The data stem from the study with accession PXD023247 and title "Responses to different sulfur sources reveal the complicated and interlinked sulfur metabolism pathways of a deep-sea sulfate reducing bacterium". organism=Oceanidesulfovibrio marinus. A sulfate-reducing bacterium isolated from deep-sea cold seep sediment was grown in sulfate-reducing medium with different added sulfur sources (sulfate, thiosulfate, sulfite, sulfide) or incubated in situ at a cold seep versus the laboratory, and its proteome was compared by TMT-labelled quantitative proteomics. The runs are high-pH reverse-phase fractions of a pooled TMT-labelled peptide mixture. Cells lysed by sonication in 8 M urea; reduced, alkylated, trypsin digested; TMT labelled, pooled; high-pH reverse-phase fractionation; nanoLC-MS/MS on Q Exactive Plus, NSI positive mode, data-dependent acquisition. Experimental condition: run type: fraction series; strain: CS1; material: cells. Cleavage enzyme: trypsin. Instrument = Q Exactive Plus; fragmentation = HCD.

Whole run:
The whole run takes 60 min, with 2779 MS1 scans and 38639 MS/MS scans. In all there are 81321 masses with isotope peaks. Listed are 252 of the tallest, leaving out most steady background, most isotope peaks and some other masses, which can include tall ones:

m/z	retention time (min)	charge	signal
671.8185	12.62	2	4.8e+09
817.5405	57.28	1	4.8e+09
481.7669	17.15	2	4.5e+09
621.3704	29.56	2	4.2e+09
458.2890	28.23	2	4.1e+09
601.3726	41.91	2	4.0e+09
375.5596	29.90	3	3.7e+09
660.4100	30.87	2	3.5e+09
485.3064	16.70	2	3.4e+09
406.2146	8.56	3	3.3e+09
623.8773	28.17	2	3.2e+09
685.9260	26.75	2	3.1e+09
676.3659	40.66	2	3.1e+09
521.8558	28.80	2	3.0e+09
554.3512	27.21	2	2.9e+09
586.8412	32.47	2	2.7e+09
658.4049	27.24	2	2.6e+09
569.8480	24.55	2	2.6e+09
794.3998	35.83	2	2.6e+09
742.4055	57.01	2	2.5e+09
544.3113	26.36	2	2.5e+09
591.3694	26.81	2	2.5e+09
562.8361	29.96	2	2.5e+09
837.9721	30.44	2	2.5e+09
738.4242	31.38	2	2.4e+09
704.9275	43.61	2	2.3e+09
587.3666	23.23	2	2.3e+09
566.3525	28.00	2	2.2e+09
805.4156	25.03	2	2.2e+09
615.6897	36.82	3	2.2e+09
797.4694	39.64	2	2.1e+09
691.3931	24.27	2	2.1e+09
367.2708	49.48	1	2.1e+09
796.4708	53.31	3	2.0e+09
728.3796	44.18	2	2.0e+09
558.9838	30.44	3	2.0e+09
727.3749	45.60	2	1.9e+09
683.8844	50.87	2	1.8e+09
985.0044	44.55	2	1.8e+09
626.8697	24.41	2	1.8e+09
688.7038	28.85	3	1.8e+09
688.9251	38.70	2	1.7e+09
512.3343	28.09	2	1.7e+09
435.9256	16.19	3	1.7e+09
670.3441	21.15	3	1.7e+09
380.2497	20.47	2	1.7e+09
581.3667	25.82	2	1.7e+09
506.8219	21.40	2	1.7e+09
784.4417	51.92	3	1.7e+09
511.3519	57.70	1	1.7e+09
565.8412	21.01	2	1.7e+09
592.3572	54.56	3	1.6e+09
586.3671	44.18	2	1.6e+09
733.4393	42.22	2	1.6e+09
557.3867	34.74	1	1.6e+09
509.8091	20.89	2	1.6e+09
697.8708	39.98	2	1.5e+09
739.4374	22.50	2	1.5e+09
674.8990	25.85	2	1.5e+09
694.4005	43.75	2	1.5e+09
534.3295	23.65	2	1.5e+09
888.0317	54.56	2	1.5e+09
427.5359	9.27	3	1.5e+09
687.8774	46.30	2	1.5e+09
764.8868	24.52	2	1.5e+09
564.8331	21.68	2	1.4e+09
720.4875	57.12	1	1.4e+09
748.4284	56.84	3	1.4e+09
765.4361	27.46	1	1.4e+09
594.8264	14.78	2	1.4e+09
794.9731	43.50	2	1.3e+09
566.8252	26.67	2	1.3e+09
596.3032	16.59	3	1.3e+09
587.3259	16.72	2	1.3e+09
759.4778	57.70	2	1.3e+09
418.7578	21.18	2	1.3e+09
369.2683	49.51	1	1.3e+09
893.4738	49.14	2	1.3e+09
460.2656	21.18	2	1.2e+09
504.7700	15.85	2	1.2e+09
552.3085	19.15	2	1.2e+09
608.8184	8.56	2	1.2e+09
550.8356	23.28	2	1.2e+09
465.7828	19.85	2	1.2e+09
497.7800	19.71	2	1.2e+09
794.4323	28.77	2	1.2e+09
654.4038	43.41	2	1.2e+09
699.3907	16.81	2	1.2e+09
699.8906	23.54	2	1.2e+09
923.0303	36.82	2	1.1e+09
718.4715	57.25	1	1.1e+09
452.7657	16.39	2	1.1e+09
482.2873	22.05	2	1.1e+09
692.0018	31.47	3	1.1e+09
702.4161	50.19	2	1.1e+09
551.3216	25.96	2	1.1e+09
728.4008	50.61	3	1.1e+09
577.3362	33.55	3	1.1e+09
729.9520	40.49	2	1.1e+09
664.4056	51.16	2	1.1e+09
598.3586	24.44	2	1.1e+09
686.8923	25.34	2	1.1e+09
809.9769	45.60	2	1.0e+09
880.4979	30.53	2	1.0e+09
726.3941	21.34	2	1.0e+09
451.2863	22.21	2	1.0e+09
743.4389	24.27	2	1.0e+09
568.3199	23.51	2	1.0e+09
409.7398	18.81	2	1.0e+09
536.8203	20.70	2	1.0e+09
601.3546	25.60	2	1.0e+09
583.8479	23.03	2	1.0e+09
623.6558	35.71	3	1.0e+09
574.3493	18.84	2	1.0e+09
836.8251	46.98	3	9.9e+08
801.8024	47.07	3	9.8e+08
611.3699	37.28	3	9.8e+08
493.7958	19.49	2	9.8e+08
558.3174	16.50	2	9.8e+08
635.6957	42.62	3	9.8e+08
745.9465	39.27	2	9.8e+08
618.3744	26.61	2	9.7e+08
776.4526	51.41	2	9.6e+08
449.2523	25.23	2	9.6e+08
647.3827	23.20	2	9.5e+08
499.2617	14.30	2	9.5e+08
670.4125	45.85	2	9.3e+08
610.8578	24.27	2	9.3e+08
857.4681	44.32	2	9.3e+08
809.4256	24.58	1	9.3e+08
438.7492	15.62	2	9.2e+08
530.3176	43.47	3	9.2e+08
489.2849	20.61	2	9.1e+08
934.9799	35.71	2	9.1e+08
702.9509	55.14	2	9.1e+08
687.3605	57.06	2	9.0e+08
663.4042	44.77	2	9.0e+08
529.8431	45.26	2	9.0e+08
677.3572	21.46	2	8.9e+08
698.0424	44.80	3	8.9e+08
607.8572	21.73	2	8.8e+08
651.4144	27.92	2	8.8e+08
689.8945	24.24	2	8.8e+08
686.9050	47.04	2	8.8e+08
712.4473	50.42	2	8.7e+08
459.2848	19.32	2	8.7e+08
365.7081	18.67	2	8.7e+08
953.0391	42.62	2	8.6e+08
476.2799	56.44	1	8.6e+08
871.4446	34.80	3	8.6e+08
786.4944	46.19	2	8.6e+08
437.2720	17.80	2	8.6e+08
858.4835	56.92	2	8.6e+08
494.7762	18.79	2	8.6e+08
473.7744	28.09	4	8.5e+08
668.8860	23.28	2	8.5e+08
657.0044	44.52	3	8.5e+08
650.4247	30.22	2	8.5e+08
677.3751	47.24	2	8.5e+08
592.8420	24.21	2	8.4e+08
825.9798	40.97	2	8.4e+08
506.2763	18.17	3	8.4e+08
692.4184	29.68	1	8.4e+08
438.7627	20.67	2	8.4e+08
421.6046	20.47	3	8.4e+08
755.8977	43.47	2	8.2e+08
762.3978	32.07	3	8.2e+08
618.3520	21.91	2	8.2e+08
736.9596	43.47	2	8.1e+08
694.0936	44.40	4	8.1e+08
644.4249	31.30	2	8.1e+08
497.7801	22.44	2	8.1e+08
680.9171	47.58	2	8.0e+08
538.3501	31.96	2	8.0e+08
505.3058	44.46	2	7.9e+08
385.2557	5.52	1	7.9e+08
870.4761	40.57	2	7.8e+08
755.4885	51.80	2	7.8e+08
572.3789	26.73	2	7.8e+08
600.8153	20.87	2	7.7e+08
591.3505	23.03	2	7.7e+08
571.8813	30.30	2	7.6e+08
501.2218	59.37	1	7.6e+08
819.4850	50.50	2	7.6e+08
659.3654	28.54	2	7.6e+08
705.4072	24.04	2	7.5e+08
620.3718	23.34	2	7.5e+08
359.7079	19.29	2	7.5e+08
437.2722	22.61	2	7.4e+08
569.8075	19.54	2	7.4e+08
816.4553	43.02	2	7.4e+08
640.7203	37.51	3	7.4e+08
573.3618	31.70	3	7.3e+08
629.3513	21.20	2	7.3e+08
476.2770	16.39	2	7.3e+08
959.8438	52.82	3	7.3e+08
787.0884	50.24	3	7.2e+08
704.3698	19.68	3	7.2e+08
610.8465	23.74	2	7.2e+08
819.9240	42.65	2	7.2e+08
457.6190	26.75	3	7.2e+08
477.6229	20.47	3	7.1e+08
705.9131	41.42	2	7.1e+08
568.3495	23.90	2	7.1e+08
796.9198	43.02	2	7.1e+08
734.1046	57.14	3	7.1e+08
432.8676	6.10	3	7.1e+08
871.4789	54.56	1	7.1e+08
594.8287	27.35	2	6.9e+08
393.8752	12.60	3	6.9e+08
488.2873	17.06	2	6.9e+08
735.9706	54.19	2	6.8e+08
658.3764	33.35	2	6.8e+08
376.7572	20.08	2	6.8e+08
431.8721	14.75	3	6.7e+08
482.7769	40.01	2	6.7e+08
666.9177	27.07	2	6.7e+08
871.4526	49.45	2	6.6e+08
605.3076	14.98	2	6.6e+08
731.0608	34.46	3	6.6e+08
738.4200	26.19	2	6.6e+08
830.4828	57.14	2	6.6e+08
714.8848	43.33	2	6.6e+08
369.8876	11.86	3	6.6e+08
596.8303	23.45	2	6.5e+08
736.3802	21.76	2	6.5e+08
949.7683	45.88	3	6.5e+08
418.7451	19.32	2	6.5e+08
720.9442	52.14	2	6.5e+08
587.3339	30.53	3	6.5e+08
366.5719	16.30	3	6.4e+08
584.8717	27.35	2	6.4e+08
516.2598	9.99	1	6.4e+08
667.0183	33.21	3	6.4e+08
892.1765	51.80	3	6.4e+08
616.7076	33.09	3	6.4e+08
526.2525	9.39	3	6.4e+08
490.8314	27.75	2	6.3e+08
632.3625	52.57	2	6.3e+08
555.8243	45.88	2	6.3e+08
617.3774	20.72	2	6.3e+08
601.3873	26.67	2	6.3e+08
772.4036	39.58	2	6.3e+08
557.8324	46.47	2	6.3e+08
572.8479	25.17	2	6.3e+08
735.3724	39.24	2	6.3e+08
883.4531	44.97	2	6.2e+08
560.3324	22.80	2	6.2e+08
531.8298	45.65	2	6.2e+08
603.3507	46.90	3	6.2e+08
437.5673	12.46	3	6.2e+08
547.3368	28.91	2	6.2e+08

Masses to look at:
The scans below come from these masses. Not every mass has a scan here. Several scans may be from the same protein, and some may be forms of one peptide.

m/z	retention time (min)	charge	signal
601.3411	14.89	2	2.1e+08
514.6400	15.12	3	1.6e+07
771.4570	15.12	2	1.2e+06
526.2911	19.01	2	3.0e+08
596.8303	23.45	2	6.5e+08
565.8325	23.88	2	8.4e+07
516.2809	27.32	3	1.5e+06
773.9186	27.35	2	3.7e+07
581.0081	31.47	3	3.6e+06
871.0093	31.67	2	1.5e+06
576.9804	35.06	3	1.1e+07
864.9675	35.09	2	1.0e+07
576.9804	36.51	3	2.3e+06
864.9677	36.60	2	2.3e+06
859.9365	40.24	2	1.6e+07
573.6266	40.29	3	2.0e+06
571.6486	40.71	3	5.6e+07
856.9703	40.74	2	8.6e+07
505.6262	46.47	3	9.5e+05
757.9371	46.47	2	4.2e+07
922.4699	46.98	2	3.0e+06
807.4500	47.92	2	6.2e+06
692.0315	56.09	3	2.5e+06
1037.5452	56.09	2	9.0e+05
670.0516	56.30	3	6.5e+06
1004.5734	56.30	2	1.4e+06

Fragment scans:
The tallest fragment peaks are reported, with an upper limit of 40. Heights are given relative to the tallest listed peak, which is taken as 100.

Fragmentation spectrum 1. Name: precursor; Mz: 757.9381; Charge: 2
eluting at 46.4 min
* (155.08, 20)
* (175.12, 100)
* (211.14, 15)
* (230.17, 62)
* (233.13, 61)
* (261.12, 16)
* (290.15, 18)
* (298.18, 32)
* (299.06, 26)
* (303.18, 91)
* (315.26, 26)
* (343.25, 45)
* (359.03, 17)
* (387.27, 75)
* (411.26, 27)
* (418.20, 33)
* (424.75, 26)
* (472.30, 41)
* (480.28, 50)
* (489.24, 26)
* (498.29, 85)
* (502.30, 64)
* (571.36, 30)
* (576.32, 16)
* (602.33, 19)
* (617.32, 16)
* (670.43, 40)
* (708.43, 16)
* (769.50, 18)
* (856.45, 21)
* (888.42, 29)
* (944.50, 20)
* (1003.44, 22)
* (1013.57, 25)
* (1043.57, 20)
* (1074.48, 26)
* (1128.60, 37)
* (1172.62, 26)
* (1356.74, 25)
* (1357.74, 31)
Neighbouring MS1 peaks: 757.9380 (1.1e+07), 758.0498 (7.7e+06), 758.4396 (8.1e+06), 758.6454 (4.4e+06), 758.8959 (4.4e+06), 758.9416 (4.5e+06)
Marked peaks: 175.12 [y1], 387.27 [y3], 502.30 [y4], 617.32 [y5], 944.50 [y8], 1043.57 [y9], 1172.62 [y10], 343.25 [b1], 472.30 [b2], 571.36 [b3], 670.43 [b4], 769.50 [b5], 1013.57 [b7], 1128.60 [b8], 315.26 [a1], 230.17 [whole tag]
Rank 1: [+229.1629]-IEVVVEDDLVR
Estimated confidence: almost certain, 99%
Source protein: P-II family nitrogen regulator (DQK91_05085, A0A6P1ZKB1)

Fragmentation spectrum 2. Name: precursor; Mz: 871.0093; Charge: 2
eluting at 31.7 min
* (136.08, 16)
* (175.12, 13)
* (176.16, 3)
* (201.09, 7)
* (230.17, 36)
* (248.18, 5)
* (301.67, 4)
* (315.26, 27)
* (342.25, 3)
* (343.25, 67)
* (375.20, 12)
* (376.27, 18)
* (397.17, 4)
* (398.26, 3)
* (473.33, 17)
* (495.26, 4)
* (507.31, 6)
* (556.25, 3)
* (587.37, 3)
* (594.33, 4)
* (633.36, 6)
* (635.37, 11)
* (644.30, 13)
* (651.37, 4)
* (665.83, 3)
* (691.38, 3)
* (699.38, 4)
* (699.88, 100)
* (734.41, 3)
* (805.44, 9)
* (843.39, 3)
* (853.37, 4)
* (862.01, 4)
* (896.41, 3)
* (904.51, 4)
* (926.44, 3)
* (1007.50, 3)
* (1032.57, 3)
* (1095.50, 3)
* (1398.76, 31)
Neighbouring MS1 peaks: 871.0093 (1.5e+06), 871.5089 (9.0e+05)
Marked peaks: 376.27 [y1], 473.33 [y2], 633.36 [y3], 734.41 [y4], 805.44 [y5], 904.51 [y6], 1032.57 [y7], 1398.76 [y11], 699.88 [y11++], 343.25 [b1], 691.38 [y11-NH3++], 315.26 [a1], 495.26 [int. PPTAQ], 594.33 [int. PPTAQV], 230.17 [whole tag]
Rank 1: [+229.1629]-IPPTAQVATC[+57.0215]PK[+229.1629]
Estimated confidence: almost certain, 99%
Source protein: Yip1 domain-containing protein (DQK91_00285, A0A6P1ZKS0)

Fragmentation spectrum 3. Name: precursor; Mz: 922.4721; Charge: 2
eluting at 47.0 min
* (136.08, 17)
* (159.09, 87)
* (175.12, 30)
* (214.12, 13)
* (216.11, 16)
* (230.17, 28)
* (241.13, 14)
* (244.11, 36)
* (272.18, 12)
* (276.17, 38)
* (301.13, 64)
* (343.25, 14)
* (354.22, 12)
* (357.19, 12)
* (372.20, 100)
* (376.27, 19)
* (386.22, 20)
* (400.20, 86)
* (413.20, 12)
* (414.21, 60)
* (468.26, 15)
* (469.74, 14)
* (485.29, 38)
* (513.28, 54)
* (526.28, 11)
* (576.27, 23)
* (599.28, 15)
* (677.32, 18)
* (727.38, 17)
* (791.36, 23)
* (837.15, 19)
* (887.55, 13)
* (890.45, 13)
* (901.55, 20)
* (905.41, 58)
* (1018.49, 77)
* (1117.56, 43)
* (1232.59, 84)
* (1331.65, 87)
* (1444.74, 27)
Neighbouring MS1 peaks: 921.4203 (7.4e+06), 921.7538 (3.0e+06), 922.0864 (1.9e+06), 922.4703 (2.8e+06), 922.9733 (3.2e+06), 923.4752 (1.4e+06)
Marked peaks: 175.12 [y1], 276.17 [y2], 576.27 [y5], 677.32 [y6], 791.36 [y7], 905.41 [y8], 1018.49 [y9], 1117.56 [y10], 1232.59 [y11], 1331.65 [y12], 1444.74 [y13], 214.12 [b3], 400.20 [b4], 513.28 [b5], 727.38 [b7], 372.20 [a4], 485.29 [a5], 216.11 [int. GW-CO], 244.11 [int. GW], 301.13 [int. GGW], 357.19 [int. GWI], 414.21 [int. GGWI], 159.09 [immonium W]
Rank 1: VGGWIVDVLNNTGNETR
Estimated confidence: almost certain, 99%
Source protein: Serine hydroxymethyltransferase (glyA, A0ABX6NE86)

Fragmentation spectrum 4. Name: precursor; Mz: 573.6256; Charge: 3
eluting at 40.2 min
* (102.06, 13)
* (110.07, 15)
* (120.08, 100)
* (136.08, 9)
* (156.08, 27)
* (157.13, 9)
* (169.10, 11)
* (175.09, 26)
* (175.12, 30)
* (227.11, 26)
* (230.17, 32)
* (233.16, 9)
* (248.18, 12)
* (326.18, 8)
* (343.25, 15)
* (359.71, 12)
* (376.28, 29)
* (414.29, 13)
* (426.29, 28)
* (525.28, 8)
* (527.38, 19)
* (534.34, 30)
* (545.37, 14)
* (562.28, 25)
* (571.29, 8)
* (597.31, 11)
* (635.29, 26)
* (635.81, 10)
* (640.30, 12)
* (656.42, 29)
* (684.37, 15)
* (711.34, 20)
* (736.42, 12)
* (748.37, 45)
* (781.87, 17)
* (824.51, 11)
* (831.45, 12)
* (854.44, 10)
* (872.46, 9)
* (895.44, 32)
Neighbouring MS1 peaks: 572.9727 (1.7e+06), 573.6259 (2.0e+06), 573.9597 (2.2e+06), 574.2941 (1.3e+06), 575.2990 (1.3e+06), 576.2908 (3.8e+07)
Marked peaks: 156.08 [y1], 227.11 [y2], 326.18 [y3], 525.28 [y5], 640.30 [y6], 711.34 [y7], 635.29 [b3], 748.37 [b4], 895.44 [b5], 571.29 [b3-CH4SO], 684.37 [b4-CH4SO], 831.45 [b5-CH4SO], 102.06 [immonium E], 110.07 [immonium H], 120.08 [immonium F], 230.17 [whole tag]
Rank 1: [+229.1629]-M[+15.9949]EELFLADAQVAH
Estimated confidence: almost certain, 99%
Source protein: Serine hydroxymethyltransferase (glyA, A0ABX6NE86)

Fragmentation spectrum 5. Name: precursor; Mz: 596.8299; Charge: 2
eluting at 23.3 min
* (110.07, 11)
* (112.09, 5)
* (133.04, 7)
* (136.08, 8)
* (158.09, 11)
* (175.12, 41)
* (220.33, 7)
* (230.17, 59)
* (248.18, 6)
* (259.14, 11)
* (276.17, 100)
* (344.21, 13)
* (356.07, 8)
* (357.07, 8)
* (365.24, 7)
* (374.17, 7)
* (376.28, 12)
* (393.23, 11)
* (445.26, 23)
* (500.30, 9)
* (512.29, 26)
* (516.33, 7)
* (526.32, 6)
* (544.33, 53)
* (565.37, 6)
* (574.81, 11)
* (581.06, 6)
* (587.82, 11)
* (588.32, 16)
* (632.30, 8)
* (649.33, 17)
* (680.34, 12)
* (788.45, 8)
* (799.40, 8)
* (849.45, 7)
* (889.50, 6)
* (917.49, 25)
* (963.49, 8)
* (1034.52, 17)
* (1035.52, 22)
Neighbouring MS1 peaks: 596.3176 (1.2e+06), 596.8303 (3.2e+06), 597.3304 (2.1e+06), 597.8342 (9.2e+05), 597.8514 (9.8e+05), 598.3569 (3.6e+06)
Marked peaks: 175.12 [y1], 276.17 [y2], 649.33 [y5], 849.45 [y7], 344.21 [b1], 445.26 [b2], 544.33 [b3], 788.45 [b5], 917.49 [b6], 158.09 [y1-NH3], 259.14 [y2-NH3], 632.30 [y5-NH3], 526.32 [b3-H2O], 516.33 [a3], 889.50 [a6], 587.82 [precursor-H2O++], 588.32 [precursor-NH3++], 374.17 [int. PFE], 112.09 [immonium R-NH3], 230.17 [whole tag]
Rank 1: [+229.1629]-NTVPFETR
Estimated confidence: almost certain, 99%
Source protein: Serine hydroxymethyltransferase (glyA, A0ABX6NE86)

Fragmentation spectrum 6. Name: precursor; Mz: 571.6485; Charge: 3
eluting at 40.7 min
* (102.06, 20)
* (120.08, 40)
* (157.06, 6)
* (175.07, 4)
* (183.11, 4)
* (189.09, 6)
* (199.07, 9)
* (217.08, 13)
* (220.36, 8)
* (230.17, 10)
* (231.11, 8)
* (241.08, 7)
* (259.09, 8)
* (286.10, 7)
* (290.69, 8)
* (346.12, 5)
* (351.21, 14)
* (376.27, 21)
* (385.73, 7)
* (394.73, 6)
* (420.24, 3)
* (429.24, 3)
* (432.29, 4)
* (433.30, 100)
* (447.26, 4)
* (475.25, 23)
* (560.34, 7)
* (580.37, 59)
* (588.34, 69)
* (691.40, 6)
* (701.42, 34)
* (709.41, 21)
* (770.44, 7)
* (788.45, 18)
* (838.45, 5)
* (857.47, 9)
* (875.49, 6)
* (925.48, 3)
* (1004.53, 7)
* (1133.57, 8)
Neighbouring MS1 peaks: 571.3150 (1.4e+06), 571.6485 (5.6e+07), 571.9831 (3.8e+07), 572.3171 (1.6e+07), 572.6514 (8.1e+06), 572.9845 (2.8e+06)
Marked peaks: 376.27 [y1], 433.30 [y2], 580.37 [y3], 290.69 [y3++], 709.41 [y4], 838.45 [y5], 925.48 [y6], 475.25 [b3], 588.34 [b4], 701.42 [b5], 788.45 [b6], 875.49 [b7], 1004.53 [b8], 1133.57 [b9], 691.40 [y4-H2O], 770.44 [b6-H2O], 857.47 [b7-H2O], 447.26 [a3], 560.34 [a4], 157.06 [int. SS-H2O], 175.07 [int. SS], 189.09 [int. SE-CO], 199.07 [int. SE-H2O], 217.08 [int. SE], 241.08 [int. EE-H2O], 259.09 [int. EE], 346.12 [int. SEE], 102.06 [immonium E], 120.08 [immonium F], 230.17 [whole tag]
Rank 1: [+229.1629]-GGMILSSEEFGK[+229.1629]
Estimated confidence: almost certain, 99%
Source protein: Serine hydroxymethyltransferase (glyA, A0ABX6NE86)

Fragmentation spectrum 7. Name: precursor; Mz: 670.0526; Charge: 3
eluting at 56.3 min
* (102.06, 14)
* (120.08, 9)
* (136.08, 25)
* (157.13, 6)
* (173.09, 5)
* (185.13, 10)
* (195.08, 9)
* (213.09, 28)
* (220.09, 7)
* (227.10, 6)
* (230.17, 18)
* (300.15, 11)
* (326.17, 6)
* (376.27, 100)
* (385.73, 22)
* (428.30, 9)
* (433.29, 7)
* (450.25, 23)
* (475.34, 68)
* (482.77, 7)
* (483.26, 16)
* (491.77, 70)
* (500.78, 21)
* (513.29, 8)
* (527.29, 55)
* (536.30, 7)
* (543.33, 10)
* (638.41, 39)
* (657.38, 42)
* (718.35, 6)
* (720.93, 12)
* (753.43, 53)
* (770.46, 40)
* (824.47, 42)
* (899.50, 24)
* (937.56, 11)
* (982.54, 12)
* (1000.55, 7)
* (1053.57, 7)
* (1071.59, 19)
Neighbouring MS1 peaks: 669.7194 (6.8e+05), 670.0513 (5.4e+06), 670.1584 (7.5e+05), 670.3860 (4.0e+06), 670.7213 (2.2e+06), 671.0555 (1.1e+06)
Marked peaks: 376.27 [y1], 475.34 [y2], 638.41 [y3], 753.43 [y4], 824.47 [y5], 937.56 [y6], 428.30 [b2], 543.33 [b3], 657.38 [b4], 770.46 [b5], 899.50 [b6], 1000.55 [b7], 1071.59 [b8], 982.54 [b7-H2O], 1053.57 [b8-H2O], 157.13 [int. AL-CO], 173.09 [int. TA], 185.13 [int. AL], 300.15 [int. LAD], 102.06 [immonium E], 136.08 [immonium Y], 230.17 [whole tag]
Rank 1: [+229.1629]-VVDNLETALADYVK[+229.1629]
Estimated confidence: almost certain, 99%
Source protein: tRNA (cytidine/uridine-2'-O-)-methyltransferase TrmJ (trmJ, A0A6P1ZGV2)

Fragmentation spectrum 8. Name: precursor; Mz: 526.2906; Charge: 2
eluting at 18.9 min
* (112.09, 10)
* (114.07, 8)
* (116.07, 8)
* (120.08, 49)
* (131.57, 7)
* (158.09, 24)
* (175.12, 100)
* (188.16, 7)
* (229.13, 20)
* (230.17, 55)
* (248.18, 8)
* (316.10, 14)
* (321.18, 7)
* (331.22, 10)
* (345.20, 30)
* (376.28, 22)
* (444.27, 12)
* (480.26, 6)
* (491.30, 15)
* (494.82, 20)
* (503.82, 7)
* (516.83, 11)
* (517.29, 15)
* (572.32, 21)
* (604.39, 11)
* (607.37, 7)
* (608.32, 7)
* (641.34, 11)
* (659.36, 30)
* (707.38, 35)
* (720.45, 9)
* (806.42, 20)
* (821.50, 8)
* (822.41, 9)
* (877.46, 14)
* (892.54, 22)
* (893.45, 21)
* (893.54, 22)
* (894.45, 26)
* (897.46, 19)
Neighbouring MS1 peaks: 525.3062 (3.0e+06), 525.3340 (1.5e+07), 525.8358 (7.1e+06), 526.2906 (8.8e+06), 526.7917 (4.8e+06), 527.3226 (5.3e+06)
Marked peaks: 175.12 [y1], 480.26 [y4], 608.32 [y5], 707.38 [y6], 345.20 [b1], 444.27 [b2], 572.32 [b3], 659.36 [b4], 806.42 [b5], 877.46 [b6], 158.09 [y1-NH3], 229.13 [y2-NH3], 641.34 [b4-H2O], 517.29 [precursor-H2O++], 112.09 [immonium R-NH3], 120.08 [immonium F], 230.17 [whole tag]
Rank 1: [+229.1629]-DVQSFAR
Estimated confidence: almost certain, 99%
Source protein: Serine hydroxymethyltransferase (glyA, A0ABX6NE86)

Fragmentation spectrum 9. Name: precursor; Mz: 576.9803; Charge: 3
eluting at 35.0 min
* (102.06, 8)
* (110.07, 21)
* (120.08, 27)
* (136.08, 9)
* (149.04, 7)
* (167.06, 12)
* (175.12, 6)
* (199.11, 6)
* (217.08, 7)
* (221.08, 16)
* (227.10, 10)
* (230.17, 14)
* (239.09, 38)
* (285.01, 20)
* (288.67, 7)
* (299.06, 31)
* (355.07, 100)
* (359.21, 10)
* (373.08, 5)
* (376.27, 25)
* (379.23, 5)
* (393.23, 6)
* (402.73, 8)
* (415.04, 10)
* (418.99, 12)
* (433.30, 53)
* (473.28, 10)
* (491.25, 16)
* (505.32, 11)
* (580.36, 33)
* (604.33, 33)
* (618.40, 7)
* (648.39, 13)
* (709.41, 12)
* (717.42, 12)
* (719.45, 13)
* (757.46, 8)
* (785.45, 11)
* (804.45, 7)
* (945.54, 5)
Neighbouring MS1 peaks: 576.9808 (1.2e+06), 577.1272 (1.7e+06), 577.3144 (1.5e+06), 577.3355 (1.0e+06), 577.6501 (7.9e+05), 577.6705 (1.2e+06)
Relative to scan 6, the neutral mass is about 16.00 Da heavier. Shared peaks include scan 6's y1, y2, y3 and y4. Shifted by that mass: that scan's b3 to 491.25, b4 to 604.33, b5 to 717.42, b6 to 804.45.
Marked peaks: 376.27 [y1], 433.30 [y2], 580.36 [y3], 709.41 [y4], 491.25 [b3], 604.33 [b4], 717.42 [b5], 804.45 [b6], 102.06 [immonium E], 120.08 [immonium F], 230.17 [whole tag]
Rank 1: [+229.1629]-GGM[+15.9949]ILSSEEFGK[+229.1629]
Estimated confidence: almost certain, 99%
Source protein: Serine hydroxymethyltransferase (glyA, A0ABX6NE86)
Probable co-eluting peptide: [+229.1629]-LFTGHPETLEK[+229.1629], charge 3, m/z 577.34; its peaks: 505.32 [y2], 618.40 [y3], 648.39 [b4], 719.45 [y4], 785.45 [b5], 945.54 [y6]

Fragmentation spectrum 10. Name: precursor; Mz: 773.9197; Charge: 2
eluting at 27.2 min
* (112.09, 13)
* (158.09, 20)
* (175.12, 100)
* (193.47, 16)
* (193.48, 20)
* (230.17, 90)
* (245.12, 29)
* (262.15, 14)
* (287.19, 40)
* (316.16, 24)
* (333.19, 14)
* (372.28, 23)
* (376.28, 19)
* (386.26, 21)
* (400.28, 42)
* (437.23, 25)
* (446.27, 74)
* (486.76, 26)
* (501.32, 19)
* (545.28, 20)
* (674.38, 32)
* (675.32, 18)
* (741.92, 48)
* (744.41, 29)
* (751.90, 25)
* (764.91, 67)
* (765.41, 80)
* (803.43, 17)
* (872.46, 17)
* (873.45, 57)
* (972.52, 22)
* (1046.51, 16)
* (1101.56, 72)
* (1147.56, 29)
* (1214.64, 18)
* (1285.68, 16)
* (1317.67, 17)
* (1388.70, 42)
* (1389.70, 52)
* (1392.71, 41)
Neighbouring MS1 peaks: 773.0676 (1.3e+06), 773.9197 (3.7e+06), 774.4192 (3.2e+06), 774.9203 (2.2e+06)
Marked peaks: 175.12 [y1], 262.15 [y2], 333.19 [y3], 446.27 [y4], 674.38 [y6], 803.43 [y7], 1046.51 [y9], 1147.56 [y10], 287.19 [b1], 400.28 [b2], 501.32 [b3], 744.41 [b5], 873.45 [b6], 972.52 [b7], 1101.56 [b8], 1214.64 [b9], 1285.68 [b10], 158.09 [y1-NH3], 245.12 [y2-NH3], 316.16 [y3-NH3], 372.28 [a2], 764.91 [precursor-H2O++], 765.41 [precursor-NH3++], 112.09 [immonium R-NH3], 230.17 [whole tag]
Rank 1: [+229.1629]-GLTNEEVEIASR
Estimated confidence: almost certain, 99%
Source protein: tRNA (cytidine/uridine-2'-O-)-methyltransferase TrmJ (trmJ, A0A6P1ZGV2)

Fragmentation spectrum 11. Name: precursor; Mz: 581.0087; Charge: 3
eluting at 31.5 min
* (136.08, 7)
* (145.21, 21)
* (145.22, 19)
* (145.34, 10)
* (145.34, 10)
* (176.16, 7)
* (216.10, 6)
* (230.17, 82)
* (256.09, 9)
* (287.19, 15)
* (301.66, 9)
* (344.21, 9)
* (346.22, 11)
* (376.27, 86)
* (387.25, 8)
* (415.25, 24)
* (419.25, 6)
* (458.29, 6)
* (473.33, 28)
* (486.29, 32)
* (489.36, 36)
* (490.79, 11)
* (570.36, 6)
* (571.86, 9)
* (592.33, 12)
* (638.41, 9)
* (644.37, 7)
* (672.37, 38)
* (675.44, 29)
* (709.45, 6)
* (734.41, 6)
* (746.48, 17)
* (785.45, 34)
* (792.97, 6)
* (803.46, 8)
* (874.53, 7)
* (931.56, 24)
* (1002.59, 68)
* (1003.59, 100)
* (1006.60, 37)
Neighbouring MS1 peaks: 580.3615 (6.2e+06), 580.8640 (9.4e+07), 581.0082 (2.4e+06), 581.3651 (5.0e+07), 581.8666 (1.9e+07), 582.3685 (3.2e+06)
The same neutral mass as scan 2, in a different charge state and at about the same time. The peaks in common include that scan's y1, y2 and y4.
Marked peaks: 376.27 [y1], 473.33 [y2], 734.41 [y4], 638.41 [b4], 709.45 [b5], 230.17 [whole tag]
Rank 1: [+229.1629]-IPPTAQVATC[+57.0215]PK[+229.1629]
Estimated confidence: highly likely, 90%
Source protein: Yip1 domain-containing protein (DQK91_00285, A0A6P1ZKS0)

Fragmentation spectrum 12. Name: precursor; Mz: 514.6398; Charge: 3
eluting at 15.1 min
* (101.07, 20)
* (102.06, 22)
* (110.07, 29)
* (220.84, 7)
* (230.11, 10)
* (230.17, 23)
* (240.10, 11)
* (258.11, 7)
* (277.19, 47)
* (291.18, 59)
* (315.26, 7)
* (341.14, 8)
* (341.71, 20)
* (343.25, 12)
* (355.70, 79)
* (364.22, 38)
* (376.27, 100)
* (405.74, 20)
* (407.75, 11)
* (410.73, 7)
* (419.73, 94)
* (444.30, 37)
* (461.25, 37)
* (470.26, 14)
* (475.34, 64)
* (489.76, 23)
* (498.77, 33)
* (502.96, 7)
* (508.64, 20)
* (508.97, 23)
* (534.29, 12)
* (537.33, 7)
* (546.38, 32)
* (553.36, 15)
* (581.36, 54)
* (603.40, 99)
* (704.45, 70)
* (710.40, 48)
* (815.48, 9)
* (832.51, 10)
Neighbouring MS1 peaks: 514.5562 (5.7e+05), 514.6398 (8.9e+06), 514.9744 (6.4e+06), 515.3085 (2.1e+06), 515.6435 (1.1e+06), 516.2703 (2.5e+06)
Marked peaks: 376.27 [y1], 475.34 [y2], 546.38 [y3], 603.40 [y4], 704.45 [y5], 832.51 [y6], 343.25 [b1], 444.30 [b2], 581.36 [b3], 291.18 [b3++], 710.40 [b4], 355.70 [b4++], 419.73 [b5++], 470.26 [b6++], 498.77 [b7++], 534.29 [b8++], 815.48 [y6-NH3], 407.75 [y6-H2O++], 410.73 [b5-H2O++], 461.25 [b6-H2O++], 489.76 [b7-H2O++], 315.26 [a1], 553.36 [a3], 508.64 [precursor-H2O+++], 508.97 [precursor-NH3+++], 230.11 [int. QT], 240.10 [int. EQ-H2O], 258.11 [int. EQ], 101.07 [immonium Q], 102.06 [immonium E], 110.07 [immonium H], 230.17 [whole tag]
Rank 1: [+229.1629]-ITHEQTGAVK[+229.1629]
Estimated confidence: almost certain, 99%
Source protein: Glycosyltransferase family 2 protein (DQK91_07770, A0A6P1ZHG8)

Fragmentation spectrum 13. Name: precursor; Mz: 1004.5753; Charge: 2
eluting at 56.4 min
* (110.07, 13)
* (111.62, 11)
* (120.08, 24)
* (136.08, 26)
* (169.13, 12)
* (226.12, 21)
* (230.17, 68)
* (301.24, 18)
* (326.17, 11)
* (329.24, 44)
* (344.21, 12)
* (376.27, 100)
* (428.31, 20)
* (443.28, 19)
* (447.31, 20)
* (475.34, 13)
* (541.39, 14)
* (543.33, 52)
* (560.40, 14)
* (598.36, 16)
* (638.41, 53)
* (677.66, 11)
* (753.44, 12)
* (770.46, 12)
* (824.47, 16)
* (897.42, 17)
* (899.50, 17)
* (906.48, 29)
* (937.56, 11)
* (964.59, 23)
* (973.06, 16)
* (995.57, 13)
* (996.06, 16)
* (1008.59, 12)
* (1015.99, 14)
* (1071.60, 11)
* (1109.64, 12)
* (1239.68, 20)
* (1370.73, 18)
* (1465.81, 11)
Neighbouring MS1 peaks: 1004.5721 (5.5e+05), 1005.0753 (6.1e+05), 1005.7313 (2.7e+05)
The same neutral mass as scan 7, at another charge and at about the same time. Recurring here: scan 7's b6, b8, y1, y2, y3, y4, y5 and y6.
Marked peaks: 376.27 [y1], 475.34 [y2], 638.41 [y3], 753.44 [y4], 824.47 [y5], 937.56 [y6], 1008.59 [y7], 1109.64 [y8], 1465.81 [y11], 329.24 [b1], 428.31 [b2], 543.33 [b3], 770.46 [b5], 899.50 [b6], 1071.60 [b8], 1370.73 [b11], 301.24 [a1], 995.57 [precursor-H2O++], 996.06 [precursor-NH3++], 136.08 [immonium Y], 230.17 [whole tag]
Rank 1: [+229.1629]-VVDNLETALADYVK[+229.1629]
Estimated confidence: almost certain, 99%
Source protein: tRNA (cytidine/uridine-2'-O-)-methyltransferase TrmJ (trmJ, A0A6P1ZGV2)

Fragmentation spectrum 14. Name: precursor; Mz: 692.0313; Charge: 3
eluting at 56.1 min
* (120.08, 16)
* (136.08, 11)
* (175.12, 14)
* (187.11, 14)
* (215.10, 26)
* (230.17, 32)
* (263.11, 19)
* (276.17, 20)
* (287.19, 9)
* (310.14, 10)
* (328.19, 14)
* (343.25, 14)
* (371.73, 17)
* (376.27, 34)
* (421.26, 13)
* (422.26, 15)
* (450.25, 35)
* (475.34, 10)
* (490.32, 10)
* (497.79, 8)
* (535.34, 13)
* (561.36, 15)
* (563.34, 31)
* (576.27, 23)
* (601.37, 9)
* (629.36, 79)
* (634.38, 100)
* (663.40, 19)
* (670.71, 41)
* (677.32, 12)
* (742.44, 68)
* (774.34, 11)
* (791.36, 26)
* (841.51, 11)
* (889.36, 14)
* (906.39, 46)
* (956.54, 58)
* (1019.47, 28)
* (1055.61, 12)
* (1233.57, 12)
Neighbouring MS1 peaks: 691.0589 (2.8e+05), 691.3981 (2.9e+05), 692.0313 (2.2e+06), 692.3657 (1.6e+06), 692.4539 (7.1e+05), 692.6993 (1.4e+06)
Relative to scan 3, this peptide measures about 230.14 Da heavier. The peaks in common include that scan's y1, y2, y5, y6 and y7.
Marked peaks: 175.12 [y1], 276.17 [y2], 576.27 [y5], 677.32 [y6], 791.36 [y7], 906.39 [y8], 1019.47 [y9], 1233.57 [y11], 629.36 [b4], 742.44 [b5], 841.51 [b6], 956.54 [b7], 1055.61 [b8], 774.34 [y7-NH3], 889.36 [y8-NH3], 601.37 [a4], 187.11 [int. VD-CO], 215.10 [int. VD], 328.19 [int. IVD], 230.17 [whole tag]
Rank 1: [+229.1629]-VGGWIVDVLN[+0.9840]NTGNETR
Estimated confidence: almost certain, 98%
Source protein: Serine hydroxymethyltransferase (glyA, A0ABX6NE86)

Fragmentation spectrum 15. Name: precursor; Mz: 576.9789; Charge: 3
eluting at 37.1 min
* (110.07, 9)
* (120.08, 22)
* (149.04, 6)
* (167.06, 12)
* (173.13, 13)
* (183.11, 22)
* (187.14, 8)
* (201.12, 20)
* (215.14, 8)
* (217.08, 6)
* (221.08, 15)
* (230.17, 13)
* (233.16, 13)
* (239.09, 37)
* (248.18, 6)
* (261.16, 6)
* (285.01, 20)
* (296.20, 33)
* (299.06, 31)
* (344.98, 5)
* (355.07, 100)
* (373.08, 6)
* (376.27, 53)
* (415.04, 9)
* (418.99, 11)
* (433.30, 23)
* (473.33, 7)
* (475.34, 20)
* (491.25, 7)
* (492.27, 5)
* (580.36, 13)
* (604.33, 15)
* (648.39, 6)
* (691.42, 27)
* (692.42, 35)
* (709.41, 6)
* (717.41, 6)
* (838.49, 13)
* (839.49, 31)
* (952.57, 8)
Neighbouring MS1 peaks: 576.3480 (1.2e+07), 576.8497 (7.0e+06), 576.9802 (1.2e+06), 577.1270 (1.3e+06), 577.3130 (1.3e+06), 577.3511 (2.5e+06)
Same precursor as scan 9, but 2 min later. The peaks in common include that scan's b3, b4, b5, y1, y2, y3 and y4.
Marked peaks: 376.27 [y1], 433.30 [y2], 580.36 [y3], 709.41 [y4], 491.25 [b3], 604.33 [b4], 717.41 [b5], 120.08 [immonium F], 230.17 [whole tag]
Rank 1: [+229.1629]-GGM[+15.9949]ILSSEEFGK[+229.1629]
Estimated confidence: almost certain, 99%
Source protein: Serine hydroxymethyltransferase (glyA, A0ABX6NE86)

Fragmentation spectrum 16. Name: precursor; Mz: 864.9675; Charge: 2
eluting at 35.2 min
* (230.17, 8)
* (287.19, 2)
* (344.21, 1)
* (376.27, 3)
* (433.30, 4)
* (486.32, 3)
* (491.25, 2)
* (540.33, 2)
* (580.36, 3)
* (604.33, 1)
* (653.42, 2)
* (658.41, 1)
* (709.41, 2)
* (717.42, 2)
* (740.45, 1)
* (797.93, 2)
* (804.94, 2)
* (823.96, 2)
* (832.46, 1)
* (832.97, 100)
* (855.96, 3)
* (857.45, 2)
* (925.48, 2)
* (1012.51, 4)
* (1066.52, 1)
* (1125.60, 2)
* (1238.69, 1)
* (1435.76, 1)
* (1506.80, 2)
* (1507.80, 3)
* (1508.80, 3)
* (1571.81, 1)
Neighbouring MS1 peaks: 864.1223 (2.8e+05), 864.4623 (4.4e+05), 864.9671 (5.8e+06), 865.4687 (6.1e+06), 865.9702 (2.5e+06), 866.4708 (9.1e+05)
Same neutral mass as scan 9, at another charge and at about the same time. The peaks in common include that scan's b3, b4, b5, y1, y2, y3 and y4.
Marked peaks: 376.27 [y1], 433.30 [y2], 580.36 [y3], 709.41 [y4], 925.48 [y6], 1012.51 [y7], 1125.60 [y8], 1238.69 [y9], 287.19 [b1], 344.21 [b2], 491.25 [b3], 604.33 [b4], 717.42 [b5], 540.33 [b4-CH4SO], 653.42 [b5-CH4SO], 740.45 [b6-CH4SO], 832.97 [precursor-CH4SO++], 855.96 [precursor-H2O++], 230.17 [whole tag]
Rank 1: [+229.1629]-GGM[+15.9949]ILSSEEFGK[+229.1629]
Estimated confidence: almost certain, 99%
Source protein: Serine hydroxymethyltransferase (glyA, A0ABX6NE86)

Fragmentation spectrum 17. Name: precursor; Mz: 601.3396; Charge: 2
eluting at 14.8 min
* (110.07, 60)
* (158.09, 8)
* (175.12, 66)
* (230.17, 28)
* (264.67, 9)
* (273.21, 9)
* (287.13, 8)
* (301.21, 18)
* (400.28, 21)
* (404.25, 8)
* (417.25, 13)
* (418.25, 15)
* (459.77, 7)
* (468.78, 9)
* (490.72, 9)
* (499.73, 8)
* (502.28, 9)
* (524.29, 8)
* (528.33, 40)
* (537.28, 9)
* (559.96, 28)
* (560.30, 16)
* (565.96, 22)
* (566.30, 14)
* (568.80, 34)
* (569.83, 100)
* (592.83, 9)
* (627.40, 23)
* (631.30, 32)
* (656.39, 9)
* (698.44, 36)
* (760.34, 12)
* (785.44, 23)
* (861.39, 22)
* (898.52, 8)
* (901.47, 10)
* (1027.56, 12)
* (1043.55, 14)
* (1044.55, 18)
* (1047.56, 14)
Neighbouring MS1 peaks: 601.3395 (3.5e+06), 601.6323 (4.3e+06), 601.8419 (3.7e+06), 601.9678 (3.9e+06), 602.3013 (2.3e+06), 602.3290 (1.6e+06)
Marked peaks: 175.12 [y1], 417.25 [y3], 901.47 [y7], 301.21 [b1], 400.28 [b2], 528.33 [b3], 656.39 [b4], 785.44 [b5], 898.52 [b6], 1027.56 [b7], 158.09 [y1-NH3], 287.13 [y2-NH3], 273.21 [a1], 592.83 [precursor-NH3++], 230.17 [whole tag]
Rank 1: [+229.1629]-AVQQEIER
Estimated confidence: almost certain, 99%
Source protein: Serine hydroxymethyltransferase (glyA, A0ABX6NE86)

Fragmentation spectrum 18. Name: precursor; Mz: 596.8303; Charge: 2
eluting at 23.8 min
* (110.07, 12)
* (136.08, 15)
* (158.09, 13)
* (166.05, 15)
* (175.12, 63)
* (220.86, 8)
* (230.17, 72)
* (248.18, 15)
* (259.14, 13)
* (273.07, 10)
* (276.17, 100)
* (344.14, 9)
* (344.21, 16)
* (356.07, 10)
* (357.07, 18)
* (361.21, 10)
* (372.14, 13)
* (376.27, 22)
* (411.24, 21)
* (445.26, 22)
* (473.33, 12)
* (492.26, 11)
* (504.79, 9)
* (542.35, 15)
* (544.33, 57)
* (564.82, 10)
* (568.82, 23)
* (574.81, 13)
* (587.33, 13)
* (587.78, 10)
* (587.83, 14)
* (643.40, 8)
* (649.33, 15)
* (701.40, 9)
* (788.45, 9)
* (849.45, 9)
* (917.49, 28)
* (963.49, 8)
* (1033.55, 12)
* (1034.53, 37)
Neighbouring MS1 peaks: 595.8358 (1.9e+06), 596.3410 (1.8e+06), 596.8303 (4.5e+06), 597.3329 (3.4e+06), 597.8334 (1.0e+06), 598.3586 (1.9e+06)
The same precursor as scan 5. Shared peaks include that scan's b2, b3, b5, b6, y1, y2, y5 and y7.
Marked peaks: 175.12 [y1], 276.17 [y2], 649.33 [y5], 849.45 [y7], 344.21 [b1], 445.26 [b2], 544.33 [b3], 788.45 [b5], 917.49 [b6], 158.09 [y1-NH3], 259.14 [y2-NH3], 230.17 [whole tag]
Rank 1: [+229.1629]-NTVPFETR
Estimated confidence: almost certain, 99%
Source protein: Serine hydroxymethyltransferase (glyA, A0ABX6NE86)

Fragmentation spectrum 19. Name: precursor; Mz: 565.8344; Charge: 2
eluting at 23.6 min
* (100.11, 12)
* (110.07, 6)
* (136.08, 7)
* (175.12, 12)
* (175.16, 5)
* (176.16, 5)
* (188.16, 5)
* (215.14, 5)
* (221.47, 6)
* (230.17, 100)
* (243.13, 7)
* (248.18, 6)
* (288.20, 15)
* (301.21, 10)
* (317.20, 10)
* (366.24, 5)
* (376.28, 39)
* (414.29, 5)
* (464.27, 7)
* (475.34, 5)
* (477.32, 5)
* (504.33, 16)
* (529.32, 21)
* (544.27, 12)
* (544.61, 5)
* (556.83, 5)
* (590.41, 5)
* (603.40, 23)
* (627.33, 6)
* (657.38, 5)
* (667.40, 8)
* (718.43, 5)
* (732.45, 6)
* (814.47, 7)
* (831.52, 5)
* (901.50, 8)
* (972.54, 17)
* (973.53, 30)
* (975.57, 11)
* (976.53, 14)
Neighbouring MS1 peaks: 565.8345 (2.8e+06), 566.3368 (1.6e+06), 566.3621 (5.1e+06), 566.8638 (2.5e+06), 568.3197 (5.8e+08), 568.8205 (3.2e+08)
Marked peaks: 376.28 [y1], 504.33 [y2], 603.40 [y3], 732.45 [y4], 627.33 [b6], 556.83 [precursor-H2O++], 230.17 [whole tag]
Rank 1: GVLEEVQK[+229.1629]
Estimated confidence: almost certain, 99%
Source protein: P-II family nitrogen regulator (DQK91_05085, A0A6P1ZKB1)

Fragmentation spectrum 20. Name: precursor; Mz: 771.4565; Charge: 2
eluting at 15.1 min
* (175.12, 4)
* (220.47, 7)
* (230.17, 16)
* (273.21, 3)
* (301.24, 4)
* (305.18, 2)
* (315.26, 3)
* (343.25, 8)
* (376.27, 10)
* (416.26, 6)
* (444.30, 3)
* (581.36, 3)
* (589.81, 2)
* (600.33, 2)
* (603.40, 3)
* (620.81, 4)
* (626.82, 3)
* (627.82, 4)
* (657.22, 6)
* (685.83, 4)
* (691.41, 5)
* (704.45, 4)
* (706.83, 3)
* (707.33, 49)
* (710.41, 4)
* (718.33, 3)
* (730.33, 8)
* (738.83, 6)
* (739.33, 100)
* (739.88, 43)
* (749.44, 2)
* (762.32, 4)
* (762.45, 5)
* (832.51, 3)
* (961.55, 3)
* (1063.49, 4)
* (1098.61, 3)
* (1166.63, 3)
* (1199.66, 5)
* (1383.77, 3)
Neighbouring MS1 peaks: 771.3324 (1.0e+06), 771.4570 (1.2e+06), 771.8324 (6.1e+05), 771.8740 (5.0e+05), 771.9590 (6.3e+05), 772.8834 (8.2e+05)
Same neutral mass as scan 12, in a different charge state and at about the same time. Shared peaks include that scan's b1, b2, b3, b4, y1, y4, y5 and y6.
Marked peaks: 376.27 [y1], 603.40 [y4], 704.45 [y5], 832.51 [y6], 961.55 [y7], 1098.61 [y8], 1199.66 [y9], 600.33 [y9++], 343.25 [b1], 444.30 [b2], 581.36 [b3], 710.41 [b4], 1166.63 [b9], 315.26 [a1], 762.45 [precursor-H2O++], 230.17 [whole tag]
Rank 1: [+229.1629]-ITHEQTGAVK[+229.1629]
Estimated confidence: almost certain, 99%
Source protein: Glycosyltransferase family 2 protein (DQK91_07770, A0A6P1ZHG8)

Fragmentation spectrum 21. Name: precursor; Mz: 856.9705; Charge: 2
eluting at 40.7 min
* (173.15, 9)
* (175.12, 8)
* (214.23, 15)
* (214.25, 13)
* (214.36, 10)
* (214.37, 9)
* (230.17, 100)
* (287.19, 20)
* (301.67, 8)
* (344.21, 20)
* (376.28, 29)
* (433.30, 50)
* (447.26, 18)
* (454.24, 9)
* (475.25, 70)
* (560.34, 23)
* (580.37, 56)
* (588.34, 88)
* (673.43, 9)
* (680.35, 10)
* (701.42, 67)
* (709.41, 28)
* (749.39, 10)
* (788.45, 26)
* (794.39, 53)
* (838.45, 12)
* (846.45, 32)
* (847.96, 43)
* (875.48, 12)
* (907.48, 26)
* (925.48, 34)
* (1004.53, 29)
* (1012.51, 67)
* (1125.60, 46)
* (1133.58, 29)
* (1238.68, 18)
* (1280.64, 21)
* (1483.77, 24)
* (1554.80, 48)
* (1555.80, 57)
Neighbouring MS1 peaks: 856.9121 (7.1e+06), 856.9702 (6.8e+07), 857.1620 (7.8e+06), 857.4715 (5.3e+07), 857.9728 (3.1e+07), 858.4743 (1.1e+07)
Same neutral mass as scan 6, in a different charge state and at about the same time. Recurring here: that scan's b8, b9, y1, y2, y3, y4, y5 and y6.
Marked peaks: 376.28 [y1], 433.30 [y2], 580.37 [y3], 709.41 [y4], 838.45 [y5], 925.48 [y6], 1012.51 [y7], 1125.60 [y8], 1238.68 [y9], 287.19 [b1], 344.21 [b2], 475.25 [b3], 588.34 [b4], 701.42 [b5], 788.45 [b6], 875.48 [b7], 1004.53 [b8], 1133.58 [b9], 1280.64 [b10], 907.48 [y6-H2O], 454.24 [y6-H2O++], 447.26 [a3], 560.34 [a4], 673.43 [a5], 847.96 [precursor-H2O++], 230.17 [whole tag]
Rank 1: [+229.1629]-GGMILSSEEFGK[+229.1629]
Estimated confidence: almost certain, 99%
Source protein: Serine hydroxymethyltransferase (glyA, A0ABX6NE86)
Probable co-eluting peptide: [+229.1629]-GTYENLIAAAEGEHHENTTM[+15.9949]YPGFAEVAR, charge 4, m/z 856.66; its peaks: 175.12 [y1], 680.35 [b4], 749.39 [y7], 794.39 [b5], 846.45 [y8]

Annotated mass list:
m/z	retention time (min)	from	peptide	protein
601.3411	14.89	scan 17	[+229.1629]-AVQQEIER	glyA
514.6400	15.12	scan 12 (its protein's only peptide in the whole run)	[+229.1629]-ITHEQTGAVK[+229.1629]	Glycosyltransferase family 2 protein (A0A6P1ZHG8) (rests on one peptide)
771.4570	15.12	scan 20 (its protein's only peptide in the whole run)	[+229.1629]-ITHEQTGAVK[+229.1629]	Glycosyltransferase family 2 protein (A0A6P1ZHG8) (rests on one peptide)
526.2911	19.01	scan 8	[+229.1629]-DVQSFAR	glyA
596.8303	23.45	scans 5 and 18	[+229.1629]-NTVPFETR	glyA
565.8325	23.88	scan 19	GVLEEVQK[+229.1629]	P-II family nitrogen regulator (A0A6P1ZKB1)
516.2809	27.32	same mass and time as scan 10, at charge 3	[+229.1629]-GLTNEEVEIASR	trmJ
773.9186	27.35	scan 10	[+229.1629]-GLTNEEVEIASR	trmJ
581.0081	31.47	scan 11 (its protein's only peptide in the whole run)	[+229.1629]-IPPTAQVATC[+57.0215]PK[+229.1629]	Yip1 domain-containing protein (A0A6P1ZKS0) (rests on one peptide)
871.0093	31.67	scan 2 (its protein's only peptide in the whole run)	[+229.1629]-IPPTAQVATC[+57.0215]PK[+229.1629]	Yip1 domain-containing protein (A0A6P1ZKS0) (rests on one peptide)
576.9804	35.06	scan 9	[+229.1629]-GGM[+15.9949]ILSSEEFGK[+229.1629]	glyA
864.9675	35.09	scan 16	[+229.1629]-GGM[+15.9949]ILSSEEFGK[+229.1629]	glyA
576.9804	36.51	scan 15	[+229.1629]-GGM[+15.9949]ILSSEEFGK[+229.1629]	glyA
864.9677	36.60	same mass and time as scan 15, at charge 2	[+229.1629]-GGM[+15.9949]ILSSEEFGK[+229.1629]	glyA
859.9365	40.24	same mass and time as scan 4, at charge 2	[+229.1629]-M[+15.9949]EELFLADAQVAH	glyA
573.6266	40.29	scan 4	[+229.1629]-M[+15.9949]EELFLADAQVAH	glyA
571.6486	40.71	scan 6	[+229.1629]-GGMILSSEEFGK[+229.1629]	glyA
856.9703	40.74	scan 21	[+229.1629]-GGMILSSEEFGK[+229.1629]	glyA
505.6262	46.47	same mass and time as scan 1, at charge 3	[+229.1629]-IEVVVEDDLVR	P-II family nitrogen regulator (A0A6P1ZKB1)
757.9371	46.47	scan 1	[+229.1629]-IEVVVEDDLVR	P-II family nitrogen regulator (A0A6P1ZKB1)
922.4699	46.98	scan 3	VGGWIVDVLNNTGNETR	glyA
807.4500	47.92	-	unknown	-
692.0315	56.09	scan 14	[+229.1629]-VGGWIVDVLN[+0.9840]NTGNETR	glyA
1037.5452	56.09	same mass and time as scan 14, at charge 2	[+229.1629]-VGGWIVDVLN[+0.9840]NTGNETR	glyA
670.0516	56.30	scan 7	[+229.1629]-VVDNLETALADYVK[+229.1629]	trmJ
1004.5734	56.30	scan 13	[+229.1629]-VVDNLETALADYVK[+229.1629]	trmJ

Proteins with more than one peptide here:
- Scans 1 and 19: 2 peptides of P-II family nitrogen regulator (DQK91_05085, A0A6P1ZKB1). These scans cover residues 61-79 of its 112 residues.
- Scans 3, 4, 5, 6, 8, 9, 14, 15, 16, 17, 18 and 21: 6 peptides of Serine hydroxymethyltransferase (glyA, A0ABX6NE86). These scans cover residues 1-21, 233-244, 341-348, 376-392 and 399-405 of its 412 residues.
- Scans 7, 10 and 13: 2 peptides of tRNA (cytidine/uridine-2'-O-)-methyltransferase TrmJ (trmJ, A0A6P1ZGV2). These scans cover residues 63-76 and 120-131 of its 254 residues.